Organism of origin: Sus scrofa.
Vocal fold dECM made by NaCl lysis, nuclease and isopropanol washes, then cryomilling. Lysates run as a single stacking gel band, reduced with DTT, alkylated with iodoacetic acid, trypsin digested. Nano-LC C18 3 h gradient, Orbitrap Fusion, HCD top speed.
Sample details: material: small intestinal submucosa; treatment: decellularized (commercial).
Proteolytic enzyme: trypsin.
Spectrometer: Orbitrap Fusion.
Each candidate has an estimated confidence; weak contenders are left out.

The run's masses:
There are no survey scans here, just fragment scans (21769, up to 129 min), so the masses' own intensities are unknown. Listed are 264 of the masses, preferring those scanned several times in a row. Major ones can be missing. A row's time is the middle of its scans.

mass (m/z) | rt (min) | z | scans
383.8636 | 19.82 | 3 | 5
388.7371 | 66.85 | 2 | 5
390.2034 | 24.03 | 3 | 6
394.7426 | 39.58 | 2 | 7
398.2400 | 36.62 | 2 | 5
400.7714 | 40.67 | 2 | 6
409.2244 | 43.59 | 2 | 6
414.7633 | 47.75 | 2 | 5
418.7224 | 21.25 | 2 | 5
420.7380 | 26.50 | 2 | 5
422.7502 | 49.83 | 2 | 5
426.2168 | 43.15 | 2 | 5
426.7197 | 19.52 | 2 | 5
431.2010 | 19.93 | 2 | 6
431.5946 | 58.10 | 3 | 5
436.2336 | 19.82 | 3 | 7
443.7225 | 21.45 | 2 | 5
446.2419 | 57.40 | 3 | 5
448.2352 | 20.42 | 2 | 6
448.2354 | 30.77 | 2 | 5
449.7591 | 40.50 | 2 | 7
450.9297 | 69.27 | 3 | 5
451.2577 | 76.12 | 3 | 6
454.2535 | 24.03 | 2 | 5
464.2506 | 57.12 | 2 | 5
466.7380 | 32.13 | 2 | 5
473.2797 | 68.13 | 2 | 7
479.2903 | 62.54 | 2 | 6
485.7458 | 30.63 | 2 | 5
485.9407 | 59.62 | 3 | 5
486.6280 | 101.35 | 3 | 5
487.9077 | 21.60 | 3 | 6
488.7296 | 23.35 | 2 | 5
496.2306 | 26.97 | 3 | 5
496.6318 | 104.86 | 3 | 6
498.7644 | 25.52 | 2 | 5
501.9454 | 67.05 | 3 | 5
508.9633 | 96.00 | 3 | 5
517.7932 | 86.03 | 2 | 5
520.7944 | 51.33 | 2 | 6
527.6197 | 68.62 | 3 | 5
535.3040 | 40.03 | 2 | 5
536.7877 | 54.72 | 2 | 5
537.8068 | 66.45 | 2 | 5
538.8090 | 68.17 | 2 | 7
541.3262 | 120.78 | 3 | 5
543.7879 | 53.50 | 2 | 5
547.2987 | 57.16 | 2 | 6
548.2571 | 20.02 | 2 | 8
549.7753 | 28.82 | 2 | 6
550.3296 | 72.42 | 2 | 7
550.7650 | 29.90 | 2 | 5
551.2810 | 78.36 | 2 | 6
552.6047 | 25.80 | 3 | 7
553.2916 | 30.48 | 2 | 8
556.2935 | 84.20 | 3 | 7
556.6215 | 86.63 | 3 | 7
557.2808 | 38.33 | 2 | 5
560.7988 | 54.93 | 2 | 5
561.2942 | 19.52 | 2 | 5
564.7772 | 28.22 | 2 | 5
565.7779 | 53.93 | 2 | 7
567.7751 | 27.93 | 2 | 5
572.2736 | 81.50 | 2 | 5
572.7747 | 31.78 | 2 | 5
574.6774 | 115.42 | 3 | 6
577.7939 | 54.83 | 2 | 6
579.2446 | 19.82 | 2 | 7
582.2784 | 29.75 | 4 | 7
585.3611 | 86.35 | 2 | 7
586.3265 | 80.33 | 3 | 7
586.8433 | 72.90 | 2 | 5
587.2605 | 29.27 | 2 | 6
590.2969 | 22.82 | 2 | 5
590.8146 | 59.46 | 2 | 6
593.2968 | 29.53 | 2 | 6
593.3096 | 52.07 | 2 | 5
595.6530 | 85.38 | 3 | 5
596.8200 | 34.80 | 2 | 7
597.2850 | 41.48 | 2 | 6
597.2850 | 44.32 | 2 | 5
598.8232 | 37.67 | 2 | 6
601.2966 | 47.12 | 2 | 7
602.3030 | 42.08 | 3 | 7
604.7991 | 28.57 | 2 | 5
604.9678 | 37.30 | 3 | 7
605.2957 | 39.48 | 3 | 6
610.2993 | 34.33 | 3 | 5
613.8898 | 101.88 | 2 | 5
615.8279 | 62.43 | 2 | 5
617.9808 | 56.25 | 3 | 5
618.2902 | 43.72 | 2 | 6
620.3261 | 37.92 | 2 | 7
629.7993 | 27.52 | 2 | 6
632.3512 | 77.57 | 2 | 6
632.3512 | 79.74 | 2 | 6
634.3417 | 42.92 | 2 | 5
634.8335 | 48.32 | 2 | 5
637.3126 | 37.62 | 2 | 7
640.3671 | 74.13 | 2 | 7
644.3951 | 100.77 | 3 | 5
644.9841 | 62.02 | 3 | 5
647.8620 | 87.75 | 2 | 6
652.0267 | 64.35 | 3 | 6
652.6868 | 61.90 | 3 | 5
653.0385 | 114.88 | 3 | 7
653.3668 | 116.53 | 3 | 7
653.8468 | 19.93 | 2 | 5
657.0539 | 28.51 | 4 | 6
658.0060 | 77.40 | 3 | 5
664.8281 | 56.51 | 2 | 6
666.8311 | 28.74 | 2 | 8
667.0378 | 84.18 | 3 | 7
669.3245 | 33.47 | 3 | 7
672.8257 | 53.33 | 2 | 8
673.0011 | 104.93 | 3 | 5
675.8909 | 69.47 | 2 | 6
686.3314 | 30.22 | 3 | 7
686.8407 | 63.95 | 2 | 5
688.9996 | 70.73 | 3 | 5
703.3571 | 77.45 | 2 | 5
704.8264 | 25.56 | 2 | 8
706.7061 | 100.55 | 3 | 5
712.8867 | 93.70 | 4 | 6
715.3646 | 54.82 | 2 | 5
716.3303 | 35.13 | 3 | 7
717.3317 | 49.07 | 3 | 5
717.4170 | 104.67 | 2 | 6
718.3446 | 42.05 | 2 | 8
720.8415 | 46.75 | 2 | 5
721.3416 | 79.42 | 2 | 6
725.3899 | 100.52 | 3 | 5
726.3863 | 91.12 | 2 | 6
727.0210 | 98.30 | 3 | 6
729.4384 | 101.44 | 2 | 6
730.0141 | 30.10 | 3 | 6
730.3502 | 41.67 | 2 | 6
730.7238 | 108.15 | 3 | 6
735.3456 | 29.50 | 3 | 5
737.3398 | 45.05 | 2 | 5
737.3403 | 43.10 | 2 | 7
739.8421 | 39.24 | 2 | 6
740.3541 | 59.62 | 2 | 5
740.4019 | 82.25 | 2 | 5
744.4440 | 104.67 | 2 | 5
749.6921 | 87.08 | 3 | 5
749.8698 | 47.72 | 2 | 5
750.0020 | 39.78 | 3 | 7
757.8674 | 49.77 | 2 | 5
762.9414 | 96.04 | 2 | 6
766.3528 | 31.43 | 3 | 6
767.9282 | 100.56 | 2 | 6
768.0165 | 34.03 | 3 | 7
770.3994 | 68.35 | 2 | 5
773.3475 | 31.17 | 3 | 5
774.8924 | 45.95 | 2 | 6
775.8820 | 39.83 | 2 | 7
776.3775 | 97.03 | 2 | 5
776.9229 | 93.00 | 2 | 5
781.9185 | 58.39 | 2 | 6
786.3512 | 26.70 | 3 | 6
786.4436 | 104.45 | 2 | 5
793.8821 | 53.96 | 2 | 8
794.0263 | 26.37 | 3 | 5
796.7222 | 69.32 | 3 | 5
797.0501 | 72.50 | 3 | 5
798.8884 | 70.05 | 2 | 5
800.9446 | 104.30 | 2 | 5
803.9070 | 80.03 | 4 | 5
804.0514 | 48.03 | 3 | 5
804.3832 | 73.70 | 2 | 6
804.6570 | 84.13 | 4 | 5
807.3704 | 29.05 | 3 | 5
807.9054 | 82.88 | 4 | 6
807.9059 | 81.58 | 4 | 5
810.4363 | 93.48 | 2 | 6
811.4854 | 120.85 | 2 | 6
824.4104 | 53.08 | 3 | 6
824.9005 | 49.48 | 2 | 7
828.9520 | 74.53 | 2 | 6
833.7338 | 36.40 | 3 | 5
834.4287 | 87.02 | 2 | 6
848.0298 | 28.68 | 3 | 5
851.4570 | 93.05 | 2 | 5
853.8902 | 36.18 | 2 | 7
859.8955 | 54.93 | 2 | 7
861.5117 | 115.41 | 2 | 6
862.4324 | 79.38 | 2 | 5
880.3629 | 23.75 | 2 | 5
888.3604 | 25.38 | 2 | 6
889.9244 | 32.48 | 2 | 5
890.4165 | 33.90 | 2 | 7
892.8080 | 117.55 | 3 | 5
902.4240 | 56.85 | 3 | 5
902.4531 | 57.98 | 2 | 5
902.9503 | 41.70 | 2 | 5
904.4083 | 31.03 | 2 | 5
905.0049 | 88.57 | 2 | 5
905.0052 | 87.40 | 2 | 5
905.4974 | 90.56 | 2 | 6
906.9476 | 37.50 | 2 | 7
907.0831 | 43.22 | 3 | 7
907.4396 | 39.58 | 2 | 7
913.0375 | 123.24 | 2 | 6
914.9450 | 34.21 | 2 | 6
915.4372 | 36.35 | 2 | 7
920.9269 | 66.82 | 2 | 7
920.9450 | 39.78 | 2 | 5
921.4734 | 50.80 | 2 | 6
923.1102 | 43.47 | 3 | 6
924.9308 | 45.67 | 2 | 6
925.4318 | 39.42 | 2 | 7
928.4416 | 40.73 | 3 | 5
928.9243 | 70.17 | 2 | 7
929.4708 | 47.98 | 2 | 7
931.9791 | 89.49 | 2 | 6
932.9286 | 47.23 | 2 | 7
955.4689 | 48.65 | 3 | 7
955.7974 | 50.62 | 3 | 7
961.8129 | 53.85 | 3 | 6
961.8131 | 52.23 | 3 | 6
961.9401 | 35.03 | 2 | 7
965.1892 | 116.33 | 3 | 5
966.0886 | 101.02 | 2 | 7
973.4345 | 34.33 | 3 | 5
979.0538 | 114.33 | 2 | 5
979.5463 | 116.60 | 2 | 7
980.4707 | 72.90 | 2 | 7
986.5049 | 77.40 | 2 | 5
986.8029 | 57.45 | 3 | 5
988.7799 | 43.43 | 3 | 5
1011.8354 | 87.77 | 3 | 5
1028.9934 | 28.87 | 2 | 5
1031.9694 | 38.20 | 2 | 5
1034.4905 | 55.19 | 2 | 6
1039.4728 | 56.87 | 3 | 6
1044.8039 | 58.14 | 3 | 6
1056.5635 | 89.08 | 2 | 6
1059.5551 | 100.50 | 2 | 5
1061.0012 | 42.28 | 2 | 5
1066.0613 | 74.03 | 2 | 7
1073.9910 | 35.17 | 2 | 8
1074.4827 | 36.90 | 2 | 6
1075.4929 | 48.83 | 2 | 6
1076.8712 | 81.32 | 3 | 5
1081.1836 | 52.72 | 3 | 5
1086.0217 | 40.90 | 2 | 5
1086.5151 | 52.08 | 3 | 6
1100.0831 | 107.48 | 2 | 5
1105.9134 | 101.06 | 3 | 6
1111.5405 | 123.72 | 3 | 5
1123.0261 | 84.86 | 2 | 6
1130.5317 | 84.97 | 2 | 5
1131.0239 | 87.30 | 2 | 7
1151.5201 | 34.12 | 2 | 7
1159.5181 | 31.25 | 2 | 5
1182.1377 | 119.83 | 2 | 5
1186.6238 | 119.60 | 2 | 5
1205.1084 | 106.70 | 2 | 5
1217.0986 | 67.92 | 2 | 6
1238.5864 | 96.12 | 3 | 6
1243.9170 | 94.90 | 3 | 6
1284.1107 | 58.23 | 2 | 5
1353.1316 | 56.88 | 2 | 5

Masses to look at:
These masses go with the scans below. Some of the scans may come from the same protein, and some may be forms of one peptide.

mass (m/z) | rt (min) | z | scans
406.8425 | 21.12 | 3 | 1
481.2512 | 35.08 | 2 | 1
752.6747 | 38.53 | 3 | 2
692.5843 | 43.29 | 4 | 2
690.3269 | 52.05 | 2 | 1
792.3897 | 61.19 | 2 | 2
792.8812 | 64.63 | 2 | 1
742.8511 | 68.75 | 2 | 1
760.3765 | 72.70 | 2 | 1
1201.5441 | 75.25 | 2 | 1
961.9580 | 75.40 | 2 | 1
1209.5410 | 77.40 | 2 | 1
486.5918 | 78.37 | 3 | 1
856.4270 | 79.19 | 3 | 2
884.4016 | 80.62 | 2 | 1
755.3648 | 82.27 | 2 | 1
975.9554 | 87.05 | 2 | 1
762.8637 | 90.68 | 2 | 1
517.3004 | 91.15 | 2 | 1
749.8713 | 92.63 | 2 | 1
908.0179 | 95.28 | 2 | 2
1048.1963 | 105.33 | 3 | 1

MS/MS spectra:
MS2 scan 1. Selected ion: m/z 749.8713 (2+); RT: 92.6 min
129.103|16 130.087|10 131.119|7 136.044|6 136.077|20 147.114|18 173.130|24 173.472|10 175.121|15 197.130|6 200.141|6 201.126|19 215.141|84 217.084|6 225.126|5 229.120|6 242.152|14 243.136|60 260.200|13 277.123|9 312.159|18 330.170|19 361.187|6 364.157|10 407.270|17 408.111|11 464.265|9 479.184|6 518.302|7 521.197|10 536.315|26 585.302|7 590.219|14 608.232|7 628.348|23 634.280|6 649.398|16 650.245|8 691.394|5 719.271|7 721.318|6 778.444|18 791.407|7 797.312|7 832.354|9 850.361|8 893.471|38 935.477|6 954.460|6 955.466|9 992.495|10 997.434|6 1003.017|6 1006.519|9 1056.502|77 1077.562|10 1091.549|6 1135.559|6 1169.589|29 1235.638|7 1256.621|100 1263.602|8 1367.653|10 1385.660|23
Match: IESLM(diox)DEIEFLK - 90%
From: Peripherin (A0A480NB69)
Annotated peaks:
* 147.114 = y1 +K
* 260.200 = y2 +L
* 407.270 = y3 +F
* 536.315 = y4 +E
* 649.398 = y5 +I
* 778.444 = y6 +E
* 893.471 = y7 +D
* 1056.502 = y8 +M(diox)
* 1169.589 = y9 +L
* 585.302 = y9 2+
* 1256.621 = y10 +S
* 1385.660 = y11 +E
* 243.136 = b2 +IE
* 330.170 = b3 +S
* 721.318 = b6 +LM(diox)D
* 850.361 = b7 +E
* 129.103 = y1-H2O
* 130.087 = y1-NH3
* 518.302 = y4-H2O
* 1367.653 = y11-H2O
* 225.126 = b2-H2O
* 312.159 = b3-H2O
* 832.354 = b7-H2O
* 215.141 = a2
* 173.130 = internal SL-CO
* 201.126 = internal SL
* 217.084 = internal ES
* 277.123 = internal LM(diox)
* 364.157 = internal SLM(diox)
* 408.111 = internal M(diox)DE
* 479.184 = internal SLM(diox)D
* 521.197 = internal LM(diox)DE

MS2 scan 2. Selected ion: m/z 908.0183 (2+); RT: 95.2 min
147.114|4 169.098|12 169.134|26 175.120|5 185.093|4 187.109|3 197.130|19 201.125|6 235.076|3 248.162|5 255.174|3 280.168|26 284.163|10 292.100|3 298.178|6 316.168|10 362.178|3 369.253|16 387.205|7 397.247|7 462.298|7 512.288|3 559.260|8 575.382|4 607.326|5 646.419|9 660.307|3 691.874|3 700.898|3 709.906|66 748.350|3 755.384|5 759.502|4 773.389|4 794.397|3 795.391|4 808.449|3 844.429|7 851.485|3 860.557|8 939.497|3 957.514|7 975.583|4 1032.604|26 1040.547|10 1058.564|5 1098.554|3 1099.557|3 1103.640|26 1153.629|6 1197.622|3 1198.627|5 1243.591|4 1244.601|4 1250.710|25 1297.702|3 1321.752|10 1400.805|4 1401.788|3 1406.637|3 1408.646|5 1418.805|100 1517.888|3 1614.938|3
Match: ISPVPAFAGDTIALTITK - 99%
From: Fibulin-2 (FBLN2, A0A8D1H447)
Annotated peaks:
* 147.114 = y1 +K
* 248.162 = y2 +T
* 462.298 = y4 +TI
* 575.382 = y5 +L
* 646.419 = y6 +A
* 759.502 = y7 +I
* 860.557 = y8 +T
* 975.583 = y9 +D
* 1032.604 = y10 +G
* 1103.640 = y11 +A
* 1250.710 = y12 +F
* 1321.752 = y13 +A
* 1418.805 = y14 +P
* 709.906 = y14 2+
* 1517.888 = y15 +V
* 1614.938 = y16 +P
* 851.485 = y17 2+ +S
* 201.125 = b2 +IS
* 298.178 = b3 +P
* 397.247 = b4 +V
* 1400.805 = y14-H2O
* 1401.788 = y14-NH3
* 700.898 = y14-H2O 2+
* 280.168 = b3-H2O
* 369.253 = a4
* 169.098 = internal PA
* 169.134 = internal PV-CO
* 185.093 = internal SP
* 197.130 = internal PV
* 284.163 = internal SPV
* 316.168 = internal PAF
* 387.205 = internal PAFA
* 512.288 = internal PVPAF
* 559.260 = internal PAFAGD

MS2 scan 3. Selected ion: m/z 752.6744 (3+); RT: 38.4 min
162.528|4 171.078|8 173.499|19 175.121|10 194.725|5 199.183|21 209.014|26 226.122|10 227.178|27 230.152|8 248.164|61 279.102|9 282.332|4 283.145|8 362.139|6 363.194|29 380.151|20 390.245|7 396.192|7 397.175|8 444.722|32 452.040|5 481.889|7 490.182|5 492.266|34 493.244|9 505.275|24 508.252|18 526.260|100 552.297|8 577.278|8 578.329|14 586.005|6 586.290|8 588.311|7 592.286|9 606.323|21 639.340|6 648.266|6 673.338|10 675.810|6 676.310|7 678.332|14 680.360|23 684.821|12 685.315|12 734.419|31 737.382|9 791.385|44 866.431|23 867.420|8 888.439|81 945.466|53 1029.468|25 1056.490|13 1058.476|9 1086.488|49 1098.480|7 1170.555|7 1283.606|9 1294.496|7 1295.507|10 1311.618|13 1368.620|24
Match: RGPP(ox)GAQGEM(ox)GP(ox)QGPP(ox)GEP(ox)GFR - 35%
From: Collagen type IV alpha 2 chain (COL4A2, A0A8D1Z779), if the peptide is right
Annotated peaks:
* 175.121 = y1 +R
* 492.266 = y4 +P(ox)GF
* 678.332 = y6 +GE
* 791.385 = y7 +P(ox)
* 396.192 = y7 2+
* 888.439 = y8 +P
* 444.722 = y8 2+
* 945.466 = y9 +G
* 552.297 = b6
* 680.360 = b7 +Q
* 737.382 = b8 +G
* 866.431 = b9 +E
* 1368.620 = b14
* 1056.490 = y10-NH3
* 675.810 = b14-H2O 2+
* 676.310 = b14-H2O 2+ isotope

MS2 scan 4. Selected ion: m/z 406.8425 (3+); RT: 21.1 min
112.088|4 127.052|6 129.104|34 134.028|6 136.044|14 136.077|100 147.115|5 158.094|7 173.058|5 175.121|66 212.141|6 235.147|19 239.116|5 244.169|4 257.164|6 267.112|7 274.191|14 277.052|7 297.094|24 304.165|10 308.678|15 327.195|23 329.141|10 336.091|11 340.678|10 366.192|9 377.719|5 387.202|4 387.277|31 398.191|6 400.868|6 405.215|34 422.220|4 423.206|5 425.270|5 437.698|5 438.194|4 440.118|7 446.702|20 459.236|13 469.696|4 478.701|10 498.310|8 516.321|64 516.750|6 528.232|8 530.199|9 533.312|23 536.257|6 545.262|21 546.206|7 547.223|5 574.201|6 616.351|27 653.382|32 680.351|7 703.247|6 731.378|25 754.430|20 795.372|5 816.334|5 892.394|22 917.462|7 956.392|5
Match: VYC(cm)DM(ox)KTER - 99%
From: Fibrinogen beta chain (A0A480TMT6)
Annotated peaks:
* 175.121 = y1 +R
* 304.165 = y2 +E
* 405.215 = y3 +T
* 533.312 = y4 +K
* 680.351 = y5 +M(ox)
* 340.678 = y5 2+
* 795.372 = y6 +D
* 398.191 = y6 2+
* 956.392 = y7 +C(cm)
* 478.701 = y7 2+
* 158.094 = y1-NH3
* 387.202 = y3-H2O
* 616.351 = y5-CH4SO
* 308.678 = y5-CH4SO 2+
* 731.378 = y6-CH4SO
* 366.192 = y6-CH4SO 2+
* 892.394 = y7-CH4SO
* 446.702 = y7-CH4SO 2+
* 469.696 = y7-H2O 2+
* 235.147 = a2
* 440.118 = internal YC(cm)D
* 112.088 = immonium R-NH3
* 136.077 = immonium Y

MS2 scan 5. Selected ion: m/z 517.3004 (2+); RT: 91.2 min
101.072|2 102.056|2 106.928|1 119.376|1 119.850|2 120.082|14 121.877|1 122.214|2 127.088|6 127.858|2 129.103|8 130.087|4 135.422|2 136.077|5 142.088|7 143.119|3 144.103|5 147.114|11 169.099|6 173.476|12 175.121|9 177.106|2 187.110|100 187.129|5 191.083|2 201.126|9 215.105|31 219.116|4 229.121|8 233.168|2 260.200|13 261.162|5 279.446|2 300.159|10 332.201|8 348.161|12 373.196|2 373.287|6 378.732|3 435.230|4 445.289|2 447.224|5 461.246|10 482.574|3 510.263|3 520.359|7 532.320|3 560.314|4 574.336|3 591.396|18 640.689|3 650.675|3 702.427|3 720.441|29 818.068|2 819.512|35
Match: DVVEAFLLK - 99%
From: Cytochrome P450 (A0A8D1IK22)
Annotated peaks:
* 147.114 = y1 +K
* 260.200 = y2 +L
* 373.287 = y3 +L
* 520.359 = y4 +F
* 591.396 = y5 +A
* 720.441 = y6 +E
* 819.512 = y7 +V
* 215.105 = b2 +DV
* 129.103 = y1-H2O
* 130.087 = y1-NH3
* 702.427 = y6-H2O
* 187.110 = a2
* 201.126 = internal VE-CO
* 219.116 = internal AF
* 229.121 = internal VE
* 233.168 = internal FL-CO
* 261.162 = internal FL
* 300.159 = internal VEA
* 332.201 = internal AFL
* 348.161 = internal EAF
* 445.289 = internal AFLL
* 461.246 = internal EAFL
* 102.056 = immonium E
* 120.082 = immonium F

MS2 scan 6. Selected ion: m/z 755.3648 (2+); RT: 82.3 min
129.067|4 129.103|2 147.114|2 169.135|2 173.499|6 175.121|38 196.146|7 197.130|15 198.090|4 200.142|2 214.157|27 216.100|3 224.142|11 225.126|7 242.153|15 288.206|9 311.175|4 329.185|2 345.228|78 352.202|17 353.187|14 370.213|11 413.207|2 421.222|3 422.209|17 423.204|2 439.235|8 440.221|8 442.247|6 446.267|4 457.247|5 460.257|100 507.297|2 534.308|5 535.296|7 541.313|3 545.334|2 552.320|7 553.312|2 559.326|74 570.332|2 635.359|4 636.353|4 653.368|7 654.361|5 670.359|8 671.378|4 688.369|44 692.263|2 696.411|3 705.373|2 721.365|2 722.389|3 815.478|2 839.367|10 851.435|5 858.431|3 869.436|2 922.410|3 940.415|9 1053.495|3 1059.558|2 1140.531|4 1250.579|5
Match: QIQSLTC(triox)EVDGLR - 90%
From: Peripherin (A0A480NB69)
Annotated peaks:
* 175.121 = y1 +R
* 288.206 = y2 +L
* 345.228 = y3 +G
* 460.257 = y4 +D
* 559.326 = y5 +V
* 688.369 = y6 +E
* 839.367 = y7 +C(triox)
* 940.415 = y8 +T
* 1053.495 = y9 +L
* 1140.531 = y10 +S
* 242.153 = b2 +QI
* 370.213 = b3 +Q
* 457.247 = b4 +S
* 570.332 = b5 +L
* 671.378 = b6 +T
* 442.247 = y4-H2O
* 541.313 = y5-H2O
* 670.359 = y6-H2O
* 922.410 = y8-H2O
* 1250.579 = y11-H2O
* 224.142 = b2-H2O
* 225.126 = b2-NH3
* 352.202 = b3-H2O
* 353.187 = b3-NH3
* 439.235 = b4-H2O
* 440.221 = b4-NH3
* 552.320 = b5-H2O
* 653.368 = b6-H2O
* 214.157 = a2
* 198.090 = internal QS-H2O
* 216.100 = internal QS
* 311.175 = internal IQS-H2O
* 329.185 = internal IQS

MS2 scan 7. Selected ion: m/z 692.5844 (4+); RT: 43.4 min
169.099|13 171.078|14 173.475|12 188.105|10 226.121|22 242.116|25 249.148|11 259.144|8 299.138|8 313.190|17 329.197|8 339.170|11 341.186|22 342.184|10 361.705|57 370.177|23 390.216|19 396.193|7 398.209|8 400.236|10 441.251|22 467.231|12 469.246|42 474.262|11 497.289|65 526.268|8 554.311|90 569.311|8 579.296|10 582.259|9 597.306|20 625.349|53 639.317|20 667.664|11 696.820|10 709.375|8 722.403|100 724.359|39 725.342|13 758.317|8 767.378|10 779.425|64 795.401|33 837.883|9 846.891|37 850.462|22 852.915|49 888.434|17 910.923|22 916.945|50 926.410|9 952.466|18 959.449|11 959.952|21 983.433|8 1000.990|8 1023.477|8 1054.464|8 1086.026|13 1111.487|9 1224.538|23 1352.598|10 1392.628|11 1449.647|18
Match: GQP(ox)GLP(ox)GPSGQP(ox)GLP(ox)GP(ox)P(ox)GQHGFPGAPGR - 35%
From: Collagen type IV alpha 2 chain (COL4A2, A0A8D1Z779), if the peptide is right
Annotated peaks:
* 329.197 = y3 +PGR
* 400.236 = y4 +A
* 554.311 = y6 +PG
* 597.306 = y12 2+
* 795.401 = y16 2+
* 299.138 = b3 +GQP(ox)
* 469.246 = b5 +GL
* 639.317 = b7 +P(ox)G
* 441.251 = a5

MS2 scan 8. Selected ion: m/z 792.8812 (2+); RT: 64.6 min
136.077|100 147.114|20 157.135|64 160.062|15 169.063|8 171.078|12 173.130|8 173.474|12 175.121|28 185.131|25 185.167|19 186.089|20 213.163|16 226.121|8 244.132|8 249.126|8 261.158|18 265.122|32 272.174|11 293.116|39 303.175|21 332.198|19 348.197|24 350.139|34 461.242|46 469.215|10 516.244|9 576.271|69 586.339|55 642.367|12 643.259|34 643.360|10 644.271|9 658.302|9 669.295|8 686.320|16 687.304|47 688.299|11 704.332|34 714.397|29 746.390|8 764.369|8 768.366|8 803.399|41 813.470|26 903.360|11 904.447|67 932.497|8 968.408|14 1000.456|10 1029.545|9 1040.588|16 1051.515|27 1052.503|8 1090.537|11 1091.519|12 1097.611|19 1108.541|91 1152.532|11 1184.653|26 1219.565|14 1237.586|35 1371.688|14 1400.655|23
Match: AIYEGFTVQN(deam)EANK - 99%
From: Fibrinogen beta chain (A0A480TMT6)
Annotated peaks:
* 147.114 = y1 +K
* 261.158 = y2 +N
* 332.198 = y3 +A
* 461.242 = y4 +E
* 576.271 = y5 +N(deam)
* 704.332 = y6 +Q
* 803.399 = y7 +V
* 904.447 = y8 +T
* 1051.515 = y9 +F
* 1108.541 = y10 +G
* 1237.586 = y11 +E
* 1400.655 = y12 +Y
* 185.131 = b2 +AI
* 348.197 = b3 +Y
* 244.132 = y2-NH3
* 686.320 = y6-H2O
* 687.304 = y6-NH3
* 1090.537 = y10-H2O
* 1091.519 = y10-NH3
* 1219.565 = y11-H2O
* 516.244 = b5-H2O
* 764.369 = b7-H2O
* 157.135 = a2
* 186.089 = internal AN
* 249.126 = internal FT
* 265.122 = internal YE-CO
* 293.116 = internal YE
* 350.139 = internal YEG
* 136.077 = immonium Y

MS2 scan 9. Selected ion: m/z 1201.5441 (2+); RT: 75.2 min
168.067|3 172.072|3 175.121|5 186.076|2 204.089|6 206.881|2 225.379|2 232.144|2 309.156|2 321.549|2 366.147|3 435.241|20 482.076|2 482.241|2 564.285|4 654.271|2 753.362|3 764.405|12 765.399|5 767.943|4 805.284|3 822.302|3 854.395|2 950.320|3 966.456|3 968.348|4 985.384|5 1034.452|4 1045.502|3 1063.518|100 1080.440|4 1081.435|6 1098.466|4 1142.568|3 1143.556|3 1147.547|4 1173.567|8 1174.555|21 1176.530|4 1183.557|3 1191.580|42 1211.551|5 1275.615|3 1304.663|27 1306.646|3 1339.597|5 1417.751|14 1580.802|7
Match: NGGETSEM(ox)YLIQPSDSIEPYR - 99%
From: Fibrinogen beta chain (A0A480TMT6)
Annotated peaks:
* 175.121 = y1 +R
* 435.241 = y3 +PY
* 564.285 = y4 +E
* 764.405 = y6 +SI
* 966.456 = y8 +SD
* 1063.518 = y9 +P
* 1191.580 = y10 +Q
* 1304.663 = y11 +I
* 1417.751 = y12 +L
* 1580.802 = y13 +Y
* 172.072 = b2 +NG
* 822.302 = b8
* 1098.466 = b10 +YL
* 1211.551 = b11 +I
* 1339.597 = b12 +Q
* 1045.502 = y9-H2O
* 1173.567 = y10-H2O
* 1174.555 = y10-NH3
* 805.284 = b8-NH3
* 968.348 = b9-NH3
* 1034.452 = b10-CH4SO
* 1080.440 = b10-H2O
* 1081.435 = b10-NH3
* 1147.547 = b11-CH4SO

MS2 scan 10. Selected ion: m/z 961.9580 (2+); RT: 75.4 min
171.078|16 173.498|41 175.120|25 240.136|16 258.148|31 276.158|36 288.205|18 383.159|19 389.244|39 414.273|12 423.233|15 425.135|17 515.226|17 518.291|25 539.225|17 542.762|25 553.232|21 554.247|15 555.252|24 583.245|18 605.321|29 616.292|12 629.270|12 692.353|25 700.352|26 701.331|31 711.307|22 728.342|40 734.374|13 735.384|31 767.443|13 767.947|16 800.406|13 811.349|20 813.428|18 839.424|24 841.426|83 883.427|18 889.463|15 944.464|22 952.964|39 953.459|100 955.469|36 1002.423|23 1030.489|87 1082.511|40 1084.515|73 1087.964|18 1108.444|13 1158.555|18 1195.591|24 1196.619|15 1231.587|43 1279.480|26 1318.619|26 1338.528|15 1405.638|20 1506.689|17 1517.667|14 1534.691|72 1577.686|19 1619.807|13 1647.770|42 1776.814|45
Match: RDNENVINEFSSELEK - 99%
From: Fibrinogen beta chain (A0A480TMT6)
Annotated peaks:
* 276.158 = y2 +EK
* 389.244 = y3 +L
* 518.291 = y4 +E
* 605.321 = y5 +S
* 692.353 = y6 +S
* 839.424 = y7 +F
* 1082.511 = y9 +NE
* 1195.591 = y10 +I
* 515.226 = b4
* 629.270 = b5 +N
* 728.342 = b6 +V
* 841.426 = b7 +I
* 955.469 = b8 +N
* 1084.515 = b9 +E
* 542.762 = b9 2+
* 1231.587 = b10 +F
* 616.292 = b10 2+
* 1318.619 = b11 +S
* 1405.638 = b12 +S
* 1534.691 = b13 +E
* 1647.770 = b14 +L
* 1776.814 = b15 +E
* 258.148 = y2-H2O
* 711.307 = b6-NH3
* 1517.667 = b13-NH3
* 813.428 = a7
* 1506.689 = a13
* 952.964 = p-H2O 2+
* 953.459 = p-NH3 2+

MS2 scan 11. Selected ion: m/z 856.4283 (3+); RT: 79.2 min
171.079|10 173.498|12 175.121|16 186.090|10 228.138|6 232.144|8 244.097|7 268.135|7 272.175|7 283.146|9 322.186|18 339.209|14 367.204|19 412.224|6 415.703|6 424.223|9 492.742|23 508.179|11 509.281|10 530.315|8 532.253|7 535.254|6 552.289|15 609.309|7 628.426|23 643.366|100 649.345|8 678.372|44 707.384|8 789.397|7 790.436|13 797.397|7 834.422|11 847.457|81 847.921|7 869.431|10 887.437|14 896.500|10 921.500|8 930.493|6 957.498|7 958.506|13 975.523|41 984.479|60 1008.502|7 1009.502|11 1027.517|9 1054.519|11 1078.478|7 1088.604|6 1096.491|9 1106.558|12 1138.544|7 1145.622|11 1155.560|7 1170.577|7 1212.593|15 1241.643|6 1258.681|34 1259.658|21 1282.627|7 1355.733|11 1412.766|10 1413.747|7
Match: GQP(ox)GPVGPQGYTGPP(ox)GLQGFP(ox)GLQGR - 65%; alternatively GQPGP(ox)VGPQGYTGPP(ox)GLQGFP(ox)GLQGR - 10%
From: Collagen type IV alpha 2 chain (COL4A2, A0A8D1Z779), if the peptide is right
Annotated peaks (first sequence):
* 175.121 = y1 +R
* 232.144 = y2 +G
* 530.315 = y5 +GLQ
* 643.366 = y6 +P(ox)
* 322.186 = y6 2+
* 790.436 = y7 +F
* 847.457 = y8 +G
* 424.223 = y8 2+
* 975.523 = y9 +Q
* 1088.604 = y10 +L
* 1145.622 = y11 +G
* 1258.681 = y12 +P(ox)
* 1355.733 = y13 +P
* 678.372 = y13 2+
* 1412.766 = y14 +G
* 1008.502 = y20 2+
* 186.090 = b2 +GQ
* 552.289 = b6
* 609.309 = b7 +G
* 834.422 = b9 +PQ
* 1054.519 = b11 +GY
* 1155.560 = b12 +T
* 1212.593 = b13 +G
* 1241.643 = y12-NH3
* 535.254 = b6-NH3
* 1138.544 = b12-NH3
* 268.135 = internal P(ox)GP
* 283.146 = internal GPQ
* 367.204 = internal P(ox)GPV
* 412.224 = internal P(ox)GLQ
* 509.281 = internal PP(ox)GLQ

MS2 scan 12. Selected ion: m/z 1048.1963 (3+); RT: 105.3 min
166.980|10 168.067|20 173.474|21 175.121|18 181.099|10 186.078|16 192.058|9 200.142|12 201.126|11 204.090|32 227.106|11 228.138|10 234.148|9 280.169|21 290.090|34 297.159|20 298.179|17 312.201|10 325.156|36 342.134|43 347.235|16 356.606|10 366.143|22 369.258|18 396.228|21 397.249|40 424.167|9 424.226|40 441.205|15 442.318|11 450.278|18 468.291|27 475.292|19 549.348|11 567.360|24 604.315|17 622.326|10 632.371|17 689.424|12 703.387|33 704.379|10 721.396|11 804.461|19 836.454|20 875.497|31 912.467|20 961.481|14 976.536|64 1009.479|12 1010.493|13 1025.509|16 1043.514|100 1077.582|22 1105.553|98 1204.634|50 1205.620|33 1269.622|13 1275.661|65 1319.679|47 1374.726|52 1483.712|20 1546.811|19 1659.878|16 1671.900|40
Match: KEAVGNDESLPEDVLNLDDLTADTLTNLK - 90%
From: Serine--tRNA ligase, cytoplasmic (SARS1, A0A287BJI6)
Annotated peaks:
* 475.292 = y4
* 689.424 = y6 +TL
* 804.461 = y7 +D
* 875.497 = y8 +A
* 976.536 = y9 +T
* 1204.634 = y11 +DL
* 1319.679 = y12 +D
* 1546.811 = y14 +NL
* 1659.878 = y15 +L
* 1043.514 = b10
* 1269.622 = b12 +PE
* 1483.712 = b14 +DV
* 912.467 = b17 2+ +LNL
* 1025.509 = b10-H2O
* 961.481 = b18-NH3 2+
* 228.138 = internal AVG
* 280.169 = internal SLP-H2O
* 298.179 = internal SLP
* 342.134 = internal PED
* 441.205 = internal PEDV

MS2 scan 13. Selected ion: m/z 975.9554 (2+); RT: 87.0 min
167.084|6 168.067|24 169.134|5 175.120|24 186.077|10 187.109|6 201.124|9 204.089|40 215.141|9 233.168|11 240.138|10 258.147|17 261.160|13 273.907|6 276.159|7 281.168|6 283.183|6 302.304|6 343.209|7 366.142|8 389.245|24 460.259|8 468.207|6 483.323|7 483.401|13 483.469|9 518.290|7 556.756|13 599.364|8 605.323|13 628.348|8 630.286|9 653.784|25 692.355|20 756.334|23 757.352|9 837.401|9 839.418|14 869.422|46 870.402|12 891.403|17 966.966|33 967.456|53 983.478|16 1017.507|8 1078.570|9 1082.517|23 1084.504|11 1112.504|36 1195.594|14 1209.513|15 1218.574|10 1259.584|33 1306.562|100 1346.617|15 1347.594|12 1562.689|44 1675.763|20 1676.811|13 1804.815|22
Compared with scan 10, this peptide measures about 27.99 Da heavier. Recurring here: that scan's y2, y3, y4, y5, y6, y7, y9 and y10. Shifted by that mass, divided by the ion's charge: that scan's b6 to 756.334, b7 to 869.422, b8 to 983.478, b9 to 1112.504, b9 2+ to 556.756.
Match: (fo)-RDNENVINEFSSELEK - 50%
From: Fibrinogen beta chain (A0A480TMT6), if the peptide is right
Annotated peaks:
* 276.159 = y2 +EK
* 389.245 = y3 +L
* 518.290 = y4 +E
* 605.323 = y5 +S
* 692.355 = y6 +S
* 839.418 = y7 +F
* 1082.517 = y9 +NE
* 1195.594 = y10 +I
* 756.334 = b6
* 869.422 = b7 +I
* 983.478 = b8 +N
* 1112.504 = b9 +E
* 556.756 = b9 2+
* 1259.584 = b10 +F
* 630.286 = b10 2+
* 1346.617 = b11 +S
* 1562.689 = b13 +SE
* 1675.763 = b14 +L
* 1804.815 = b15 +E
* 258.147 = y2-H2O
* 966.966 = p-H2O 2+
* 967.456 = p-NH3 2+

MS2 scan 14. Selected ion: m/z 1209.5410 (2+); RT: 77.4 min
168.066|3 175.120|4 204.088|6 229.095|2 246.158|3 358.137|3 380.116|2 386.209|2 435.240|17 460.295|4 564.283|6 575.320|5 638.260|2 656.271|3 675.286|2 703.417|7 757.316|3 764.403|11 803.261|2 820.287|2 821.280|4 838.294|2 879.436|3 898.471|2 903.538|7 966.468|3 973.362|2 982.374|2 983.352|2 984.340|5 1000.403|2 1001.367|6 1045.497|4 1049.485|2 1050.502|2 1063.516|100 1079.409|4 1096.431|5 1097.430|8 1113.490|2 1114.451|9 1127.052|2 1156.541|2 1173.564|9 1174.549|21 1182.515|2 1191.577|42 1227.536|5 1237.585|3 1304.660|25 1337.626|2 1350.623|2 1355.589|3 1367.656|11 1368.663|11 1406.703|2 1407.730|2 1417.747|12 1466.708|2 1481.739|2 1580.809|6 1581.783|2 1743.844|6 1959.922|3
Against scan 9, this peptide measures about 15.99 Da heavier. Recurring here: that scan's y4, y6, y8, y9, y10, y11, y12 and y13. Moved by the same mass: scan 9's b8 to 838.294, b10 to 1114.451, b11 to 1227.536, b12 to 1355.589.
Match: NGGETSEM(diox)YLIQPSDSIEPYR - 90%
From: Fibrinogen beta chain (A0A480TMT6)
Annotated peaks:
* 175.120 = y1 +R
* 435.240 = y3 +PY
* 564.283 = y4 +E
* 764.403 = y6 +SI
* 879.436 = y7 +D
* 966.468 = y8 +S
* 1063.516 = y9 +P
* 1191.577 = y10 +Q
* 1304.660 = y11 +I
* 1417.747 = y12 +L
* 1580.809 = y13 +Y
* 1743.844 = y14 +M(diox)
* 1959.922 = y16 +SE
* 229.095 = b3 +NGG
* 358.137 = b4 +E
* 838.294 = b8
* 1001.367 = b9 +Y
* 1114.451 = b10 +L
* 1227.536 = b11 +I
* 1355.589 = b12 +Q
* 1045.497 = y9-H2O
* 1173.564 = y10-H2O
* 1174.549 = y10-NH3
* 820.287 = b8-H2O
* 821.280 = b8-NH3
* 983.352 = b9-H2O
* 984.340 = b9-NH3
* 1096.431 = b10-H2O
* 1097.430 = b10-NH3
* 973.362 = a9
* 380.116 = internal SEM(diox)

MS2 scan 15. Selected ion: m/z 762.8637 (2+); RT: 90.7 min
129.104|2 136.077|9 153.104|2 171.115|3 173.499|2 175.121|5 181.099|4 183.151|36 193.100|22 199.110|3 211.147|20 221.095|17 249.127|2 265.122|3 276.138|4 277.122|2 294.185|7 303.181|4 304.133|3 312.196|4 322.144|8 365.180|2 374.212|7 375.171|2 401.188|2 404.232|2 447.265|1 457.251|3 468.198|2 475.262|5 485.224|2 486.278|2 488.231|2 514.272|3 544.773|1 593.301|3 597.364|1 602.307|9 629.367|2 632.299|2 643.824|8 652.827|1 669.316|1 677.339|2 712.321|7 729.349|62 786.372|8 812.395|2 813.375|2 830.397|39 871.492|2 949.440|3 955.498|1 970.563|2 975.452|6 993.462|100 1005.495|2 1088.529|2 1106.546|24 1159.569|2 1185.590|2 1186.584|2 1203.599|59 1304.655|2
Match: GYTPIYTPFFM(diox)R - 90%
From: Serine--tRNA ligase, cytoplasmic (SARS1, A0A287BJI6)
Annotated peaks:
* 175.121 = y1 +R
* 485.224 = y3 +FM(diox)
* 632.299 = y4 +F
* 729.349 = y5 +P
* 830.397 = y6 +T
* 993.462 = y7 +Y
* 1106.546 = y8 +I
* 1203.599 = y9 +P
* 602.307 = y9 2+
* 1304.655 = y10 +T
* 652.827 = y10 2+
* 221.095 = b2 +GY
* 322.144 = b3 +T
* 468.198 = y3-NH3
* 712.321 = y5-NH3
* 812.395 = y6-H2O
* 813.375 = y6-NH3
* 975.452 = y7-H2O
* 488.231 = y7-H2O 2+
* 1088.529 = y8-H2O
* 544.773 = y8-H2O 2+
* 1185.590 = y9-H2O
* 1186.584 = y9-NH3
* 593.301 = y9-H2O 2+
* 643.824 = y10-H2O 2+
* 304.133 = b3-H2O
* 401.188 = b4-H2O
* 514.272 = b5-H2O
* 677.339 = b6-H2O
* 193.100 = a2
* 171.115 = internal TP-CO
* 181.099 = internal TP-H2O
* 183.151 = internal PI-CO
* 199.110 = internal TP
* 211.147 = internal PI
* 265.122 = internal YT
* 294.185 = internal TPI-H2O
* 312.196 = internal TPI
* 374.212 = internal PIY
* 475.262 = internal YTPI
* 136.077 = immonium Y

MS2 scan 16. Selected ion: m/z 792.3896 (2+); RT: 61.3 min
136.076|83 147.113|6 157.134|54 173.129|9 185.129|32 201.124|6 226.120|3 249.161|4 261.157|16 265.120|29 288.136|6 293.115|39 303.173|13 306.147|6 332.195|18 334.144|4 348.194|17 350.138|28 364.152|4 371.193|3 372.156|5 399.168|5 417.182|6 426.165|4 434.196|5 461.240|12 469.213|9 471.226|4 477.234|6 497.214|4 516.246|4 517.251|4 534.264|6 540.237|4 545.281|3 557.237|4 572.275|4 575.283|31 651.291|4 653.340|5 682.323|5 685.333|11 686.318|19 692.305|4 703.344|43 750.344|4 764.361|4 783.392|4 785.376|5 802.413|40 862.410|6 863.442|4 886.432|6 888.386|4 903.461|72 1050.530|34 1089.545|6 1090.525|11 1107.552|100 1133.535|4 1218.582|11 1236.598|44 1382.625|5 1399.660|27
Relative to scan 8, this peptide measures about 0.98 Da lighter. Recurring here: scan 8's b2, b3, y1, y2, y3 and y4. Moved by the same mass: scan 8's y5 to 575.283, y6 to 703.344, y7 to 802.413, y8 to 903.461, y9 to 1050.530.
Match: AIYEGFTVQNEANK - 99%
From: Fibrinogen beta chain (A0A480TMT6)
Annotated peaks:
* 147.113 = y1 +K
* 261.157 = y2 +N
* 332.195 = y3 +A
* 461.240 = y4 +E
* 575.283 = y5 +N
* 703.344 = y6 +Q
* 802.413 = y7 +V
* 903.461 = y8 +T
* 1050.530 = y9 +F
* 1107.552 = y10 +G
* 1236.598 = y11 +E
* 1399.660 = y12 +Y
* 185.129 = b2 +AI
* 348.194 = b3 +Y
* 477.234 = b4 +E
* 534.264 = b5 +G
* 685.333 = y6-H2O
* 686.318 = y6-NH3
* 886.432 = y8-NH3
* 517.251 = y9-NH3 2+
* 1089.545 = y10-H2O
* 1090.525 = y10-NH3
* 1218.582 = y11-H2O
* 1382.625 = y12-NH3
* 516.246 = b5-H2O
* 764.361 = b7-H2O
* 863.442 = b8-H2O
* 157.134 = a2
* 783.392 = p-H2O 2+
* 173.129 = internal TV-CO
* 201.124 = internal TV
* 265.120 = internal YE-CO
* 288.136 = internal GFT-H2O
* 293.115 = internal YE
* 306.147 = internal GFT
* 334.144 = internal EGF
* 350.138 = internal YEG
* 372.156 = internal QNE
* 471.226 = internal VQNE
* 136.076 = immonium Y

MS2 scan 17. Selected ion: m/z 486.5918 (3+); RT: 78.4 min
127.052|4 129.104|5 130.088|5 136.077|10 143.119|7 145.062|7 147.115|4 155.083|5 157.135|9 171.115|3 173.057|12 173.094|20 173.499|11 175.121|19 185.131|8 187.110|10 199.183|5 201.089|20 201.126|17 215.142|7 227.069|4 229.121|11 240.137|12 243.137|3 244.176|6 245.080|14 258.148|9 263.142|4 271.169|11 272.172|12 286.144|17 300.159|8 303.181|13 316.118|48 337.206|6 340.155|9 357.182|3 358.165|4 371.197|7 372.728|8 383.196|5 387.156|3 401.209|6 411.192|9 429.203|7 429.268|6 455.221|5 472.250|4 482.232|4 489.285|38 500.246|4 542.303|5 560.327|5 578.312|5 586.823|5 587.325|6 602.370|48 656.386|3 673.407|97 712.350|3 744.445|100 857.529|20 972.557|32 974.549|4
Match: DGLAEDLAALK(cm)QR - 75%
From: Peripherin (A0A480NB69), if the peptide is right
Annotated peaks:
* 175.121 = y1 +R
* 303.181 = y2 +Q
* 489.285 = y3 +K(cm)
* 602.370 = y4 +L
* 673.407 = y5 +A
* 337.206 = y5 2+
* 744.445 = y6 +A
* 372.728 = y6 2+
* 857.529 = y7 +L
* 429.268 = y7 2+
* 972.557 = y8 +D
* 586.823 = y10 2+ +AE
* 173.057 = b2 +DG
* 286.144 = b3 +L
* 357.182 = b4 +A
* 656.386 = y5-NH3
* 542.303 = y9-H2O 2+
* 578.312 = y10-NH3 2+
* 145.062 = a2
* 258.148 = a3
* 143.119 = internal GL-CO
* 157.135 = internal LA-CO
* 171.115 = internal GL
* 173.094 = internal AE-CO
* 185.131 = internal LA
* 201.089 = internal AE
* 201.126 = internal DL-CO
* 227.069 = internal ED-H2O
* 229.121 = internal DL
* 245.080 = internal ED
* 300.159 = internal DLA
* 316.118 = internal AED
* 340.155 = internal EDL-H2O
* 358.165 = internal EDL
* 371.197 = internal GLAE
* 429.203 = internal LAED
* 587.325 = y10 2+ isotope

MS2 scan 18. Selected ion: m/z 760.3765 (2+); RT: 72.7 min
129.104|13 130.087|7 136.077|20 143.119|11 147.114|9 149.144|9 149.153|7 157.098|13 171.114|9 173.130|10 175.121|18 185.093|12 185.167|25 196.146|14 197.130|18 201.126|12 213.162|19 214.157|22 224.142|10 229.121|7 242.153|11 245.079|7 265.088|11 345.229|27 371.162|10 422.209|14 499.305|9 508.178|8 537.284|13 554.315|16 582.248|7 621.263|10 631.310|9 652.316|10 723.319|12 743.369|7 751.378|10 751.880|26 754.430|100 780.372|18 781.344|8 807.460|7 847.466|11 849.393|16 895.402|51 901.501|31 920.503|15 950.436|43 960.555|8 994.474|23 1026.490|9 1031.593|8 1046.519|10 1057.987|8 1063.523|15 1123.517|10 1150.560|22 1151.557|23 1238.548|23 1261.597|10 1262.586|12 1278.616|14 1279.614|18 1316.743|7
Compared with scan 6, the neutral mass is about 10.02 Da heavier. The peaks in common include that scan's b2, y1 and y3. Moved by the same mass: that scan's y7 to 849.393, y8 to 950.436, y9 to 1063.523, y10 to 1150.560.
Match: QIQSLTC(cm)EVDGLR - 99%
From: Peripherin (A0A480NB69)
Annotated peaks:
* 175.121 = y1 +R
* 345.229 = y3 +GL
* 849.393 = y7
* 950.436 = y8 +T
* 1063.523 = y9 +L
* 1150.560 = y10 +S
* 1278.616 = y11 +Q
* 242.153 = b2 +QI
* 1261.597 = y11-NH3
* 224.142 = b2-H2O
* 214.157 = a2
* 751.378 = p-H2O 2+
* 1151.557 = y10 isotope
* 1279.614 = y11 isotope

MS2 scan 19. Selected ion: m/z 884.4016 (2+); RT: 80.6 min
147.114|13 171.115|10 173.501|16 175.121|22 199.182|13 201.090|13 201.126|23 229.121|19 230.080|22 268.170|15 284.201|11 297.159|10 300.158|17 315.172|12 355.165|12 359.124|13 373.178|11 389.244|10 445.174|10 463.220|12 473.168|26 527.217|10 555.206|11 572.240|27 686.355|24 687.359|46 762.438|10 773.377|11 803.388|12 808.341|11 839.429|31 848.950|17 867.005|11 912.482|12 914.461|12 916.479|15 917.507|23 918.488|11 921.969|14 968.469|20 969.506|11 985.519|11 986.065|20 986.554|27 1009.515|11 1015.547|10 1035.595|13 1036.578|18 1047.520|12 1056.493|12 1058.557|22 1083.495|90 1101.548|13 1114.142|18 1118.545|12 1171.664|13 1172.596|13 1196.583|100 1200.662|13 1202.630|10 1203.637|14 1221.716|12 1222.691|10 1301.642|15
Match: DNENVIN(deam)EFSSELEK - 99%
From: Fibrinogen beta chain (A0A480TMT6)
Annotated peaks:
* 147.114 = y1 +K
* 389.244 = y3 +LE
* 839.429 = y7
* 968.469 = y8 +E
* 1083.495 = y9 +N(deam)
* 1196.583 = y10 +I
* 230.080 = b2 +DN
* 359.124 = b3 +E
* 473.168 = b4 +N
* 572.240 = b5 +V
* 555.206 = b5-NH3
* 445.174 = a4

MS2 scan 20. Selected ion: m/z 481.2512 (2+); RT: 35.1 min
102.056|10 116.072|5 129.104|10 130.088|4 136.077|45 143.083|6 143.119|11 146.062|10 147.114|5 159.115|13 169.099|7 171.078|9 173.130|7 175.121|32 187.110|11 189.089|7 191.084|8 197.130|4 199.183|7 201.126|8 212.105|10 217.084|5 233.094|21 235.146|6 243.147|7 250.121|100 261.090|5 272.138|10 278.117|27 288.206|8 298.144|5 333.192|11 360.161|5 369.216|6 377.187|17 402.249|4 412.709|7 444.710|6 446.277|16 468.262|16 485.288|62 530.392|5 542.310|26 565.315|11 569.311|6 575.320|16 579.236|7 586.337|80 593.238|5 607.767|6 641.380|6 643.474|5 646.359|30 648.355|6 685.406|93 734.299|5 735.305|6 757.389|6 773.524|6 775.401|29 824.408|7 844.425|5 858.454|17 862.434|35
Match: VSEAELASR - 99%
From: Fibulin-2 (FBLN2, A0A8D1H447)
Annotated peaks:
* 175.121 = y1 +R
* 333.192 = y3 +AS
* 446.277 = y4 +L
* 575.320 = y5 +E
* 646.359 = y6 +A
* 775.401 = y7 +E
* 862.434 = y8 +S
* 187.110 = b2 +VS
* 757.389 = y7-H2O
* 844.425 = y8-H2O
* 169.099 = b2-H2O
* 298.144 = b3-H2O
* 159.115 = a2
* 102.056 = immonium E

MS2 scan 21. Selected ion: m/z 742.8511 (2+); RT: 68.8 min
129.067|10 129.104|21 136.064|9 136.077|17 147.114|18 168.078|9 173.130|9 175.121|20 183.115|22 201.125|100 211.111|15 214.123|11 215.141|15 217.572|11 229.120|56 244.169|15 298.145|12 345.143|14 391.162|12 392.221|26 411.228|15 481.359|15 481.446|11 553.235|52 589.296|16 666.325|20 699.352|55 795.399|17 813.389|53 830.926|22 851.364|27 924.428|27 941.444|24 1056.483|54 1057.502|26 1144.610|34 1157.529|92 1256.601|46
Match: EVVTDQFLC(cm)SGTK - 99%
From: Complement C2 (A0A8D1LBH8)
Annotated peaks:
* 147.114 = y1 +K
* 392.221 = y4 +SGT
* 553.235 = y5 +C(cm)
* 666.325 = y6 +L
* 813.389 = y7 +F
* 941.444 = y8 +Q
* 1056.483 = y9 +D
* 1157.529 = y10 +T
* 1256.601 = y11 +V
* 229.120 = b2 +EV
* 129.104 = y1-H2O
* 924.428 = y8-NH3
* 211.111 = b2-H2O
* 411.228 = b4-H2O
* 201.125 = a2
* 345.143 = internal TDQ

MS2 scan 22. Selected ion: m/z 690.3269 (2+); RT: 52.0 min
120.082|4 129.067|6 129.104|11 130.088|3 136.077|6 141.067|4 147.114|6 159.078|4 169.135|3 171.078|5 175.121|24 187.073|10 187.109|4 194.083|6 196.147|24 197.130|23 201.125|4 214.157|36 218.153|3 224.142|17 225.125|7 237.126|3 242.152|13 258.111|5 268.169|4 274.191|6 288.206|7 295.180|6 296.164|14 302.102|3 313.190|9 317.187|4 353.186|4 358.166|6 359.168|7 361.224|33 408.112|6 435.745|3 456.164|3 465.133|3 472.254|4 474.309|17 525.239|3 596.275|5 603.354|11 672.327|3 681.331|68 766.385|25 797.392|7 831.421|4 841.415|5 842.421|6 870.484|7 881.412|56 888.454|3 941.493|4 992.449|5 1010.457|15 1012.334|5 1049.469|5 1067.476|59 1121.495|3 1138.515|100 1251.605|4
Match: QLAGEDM(diox)EISVR - 90%
From: Calpain-1 catalytic subunit (CAPN1, P35750)
Annotated peaks:
* 175.121 = y1 +R
* 274.191 = y2 +V
* 361.224 = y3 +S
* 474.309 = y4 +I
* 603.354 = y5 +E
* 766.385 = y6 +M(diox)
* 881.412 = y7 +D
* 1010.457 = y8 +E
* 1067.476 = y9 +G
* 1138.515 = y10 +A
* 1251.605 = y11 +L
* 242.152 = b2 +QL
* 313.190 = b3 +A
* 992.449 = y8-H2O
* 1049.469 = y9-H2O
* 525.239 = y9-H2O 2+
* 1121.495 = y10-NH3
* 224.142 = b2-H2O
* 225.125 = b2-NH3
* 295.180 = b3-H2O
* 296.164 = b3-NH3
* 353.186 = b4-NH3
* 596.275 = b6-H2O
* 214.157 = a2
* 681.331 = p-H2O 2+
* 129.067 = internal AG
* 159.078 = internal GE-CO
* 187.073 = internal GE
* 187.109 = internal SV
* 201.125 = internal IS
* 258.111 = internal AGE
* 302.102 = internal GED
* 408.112 = internal EDM(diox)
* 465.133 = internal GEDM(diox)

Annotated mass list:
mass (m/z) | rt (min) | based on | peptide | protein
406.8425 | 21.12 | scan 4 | VYC(cm)DM(ox)KTER | Fibrinogen beta chain (A0A480TMT6)
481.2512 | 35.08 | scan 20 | VSEAELASR | FBLN2
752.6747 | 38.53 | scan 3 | RGPP(ox)GAQGEM(ox)GP(ox)QGPP(ox)GEP(ox)GFR (only a guess) | COL4A2, if the peptide is right
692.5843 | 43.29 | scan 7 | GQP(ox)GLP(ox)GPSGQP(ox)GLP(ox)GP(ox)P(ox)GQHGFPGAPGR (only a guess) | COL4A2, if the peptide is right
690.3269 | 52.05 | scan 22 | QLAGEDM(diox)EISVR | CAPN1
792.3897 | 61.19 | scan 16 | AIYEGFTVQNEANK | Fibrinogen beta chain (A0A480TMT6)
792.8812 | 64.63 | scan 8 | AIYEGFTVQN(deam)EANK | Fibrinogen beta chain (A0A480TMT6)
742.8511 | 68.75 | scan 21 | EVVTDQFLC(cm)SGTK | Complement C2 (A0A8D1LBH8)
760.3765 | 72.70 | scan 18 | QIQSLTC(cm)EVDGLR | Peripherin (A0A480NB69)
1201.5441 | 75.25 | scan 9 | NGGETSEM(ox)YLIQPSDSIEPYR | Fibrinogen beta chain (A0A480TMT6)
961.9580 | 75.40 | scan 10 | RDNENVINEFSSELEK | Fibrinogen beta chain (A0A480TMT6)
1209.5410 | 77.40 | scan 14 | NGGETSEM(diox)YLIQPSDSIEPYR | Fibrinogen beta chain (A0A480TMT6)
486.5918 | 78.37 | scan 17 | DGLAEDLAALK(cm)QR (uncertain) | Peripherin (A0A480NB69), if the peptide is right
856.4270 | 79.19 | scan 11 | GQP(ox)GPVGPQGYTGPP(ox)GLQGFP(ox)GLQGR (uncertain) | COL4A2, if the peptide is right
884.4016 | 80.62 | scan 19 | DNENVIN(deam)EFSSELEK | Fibrinogen beta chain (A0A480TMT6)
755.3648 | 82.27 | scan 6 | QIQSLTC(triox)EVDGLR | Peripherin (A0A480NB69)
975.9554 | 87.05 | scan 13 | (fo)-RDNENVINEFSSELEK (uncertain) | Fibrinogen beta chain (A0A480TMT6), if the peptide is right
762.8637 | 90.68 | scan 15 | GYTPIYTPFFM(diox)R | SARS1
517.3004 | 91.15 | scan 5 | DVVEAFLLK | Cytochrome P450 (A0A8D1IK22)
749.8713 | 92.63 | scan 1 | IESLM(diox)DEIEFLK | Peripherin (A0A480NB69)
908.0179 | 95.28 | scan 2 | ISPVPAFAGDTIALTITK | FBLN2
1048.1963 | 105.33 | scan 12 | KEAVGNDESLPEDVLNLDDLTADTLTNLK | SARS1

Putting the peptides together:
- Scans 1, 6 and 18: 2 peptides of Peripherin (A0A480NB69). These scans cover residues 230-241 and 330-342 of its 473 residues. Scan 17 may belong here too.
- Scans 2 and 20: 2 peptides of Fibulin-2 (FBLN2, A0A8D1H447). These scans cover residues 567-575 and 1143-1160 of its 1221 residues.
- Scans 4, 8, 9, 10, 14, 16 and 19: 5 peptides of Fibrinogen beta chain (A0A480TMT6). These scans cover residues 167-182, 251-280 and 358-371 of its 495 residues. Scan 13 may belong here too.
- Scans 12 and 15: 2 peptides of Serine--tRNA ligase, cytoplasmic (SARS1, A0A287BJI6). These scans cover residues 71-99 and 219-230 of its 537 residues.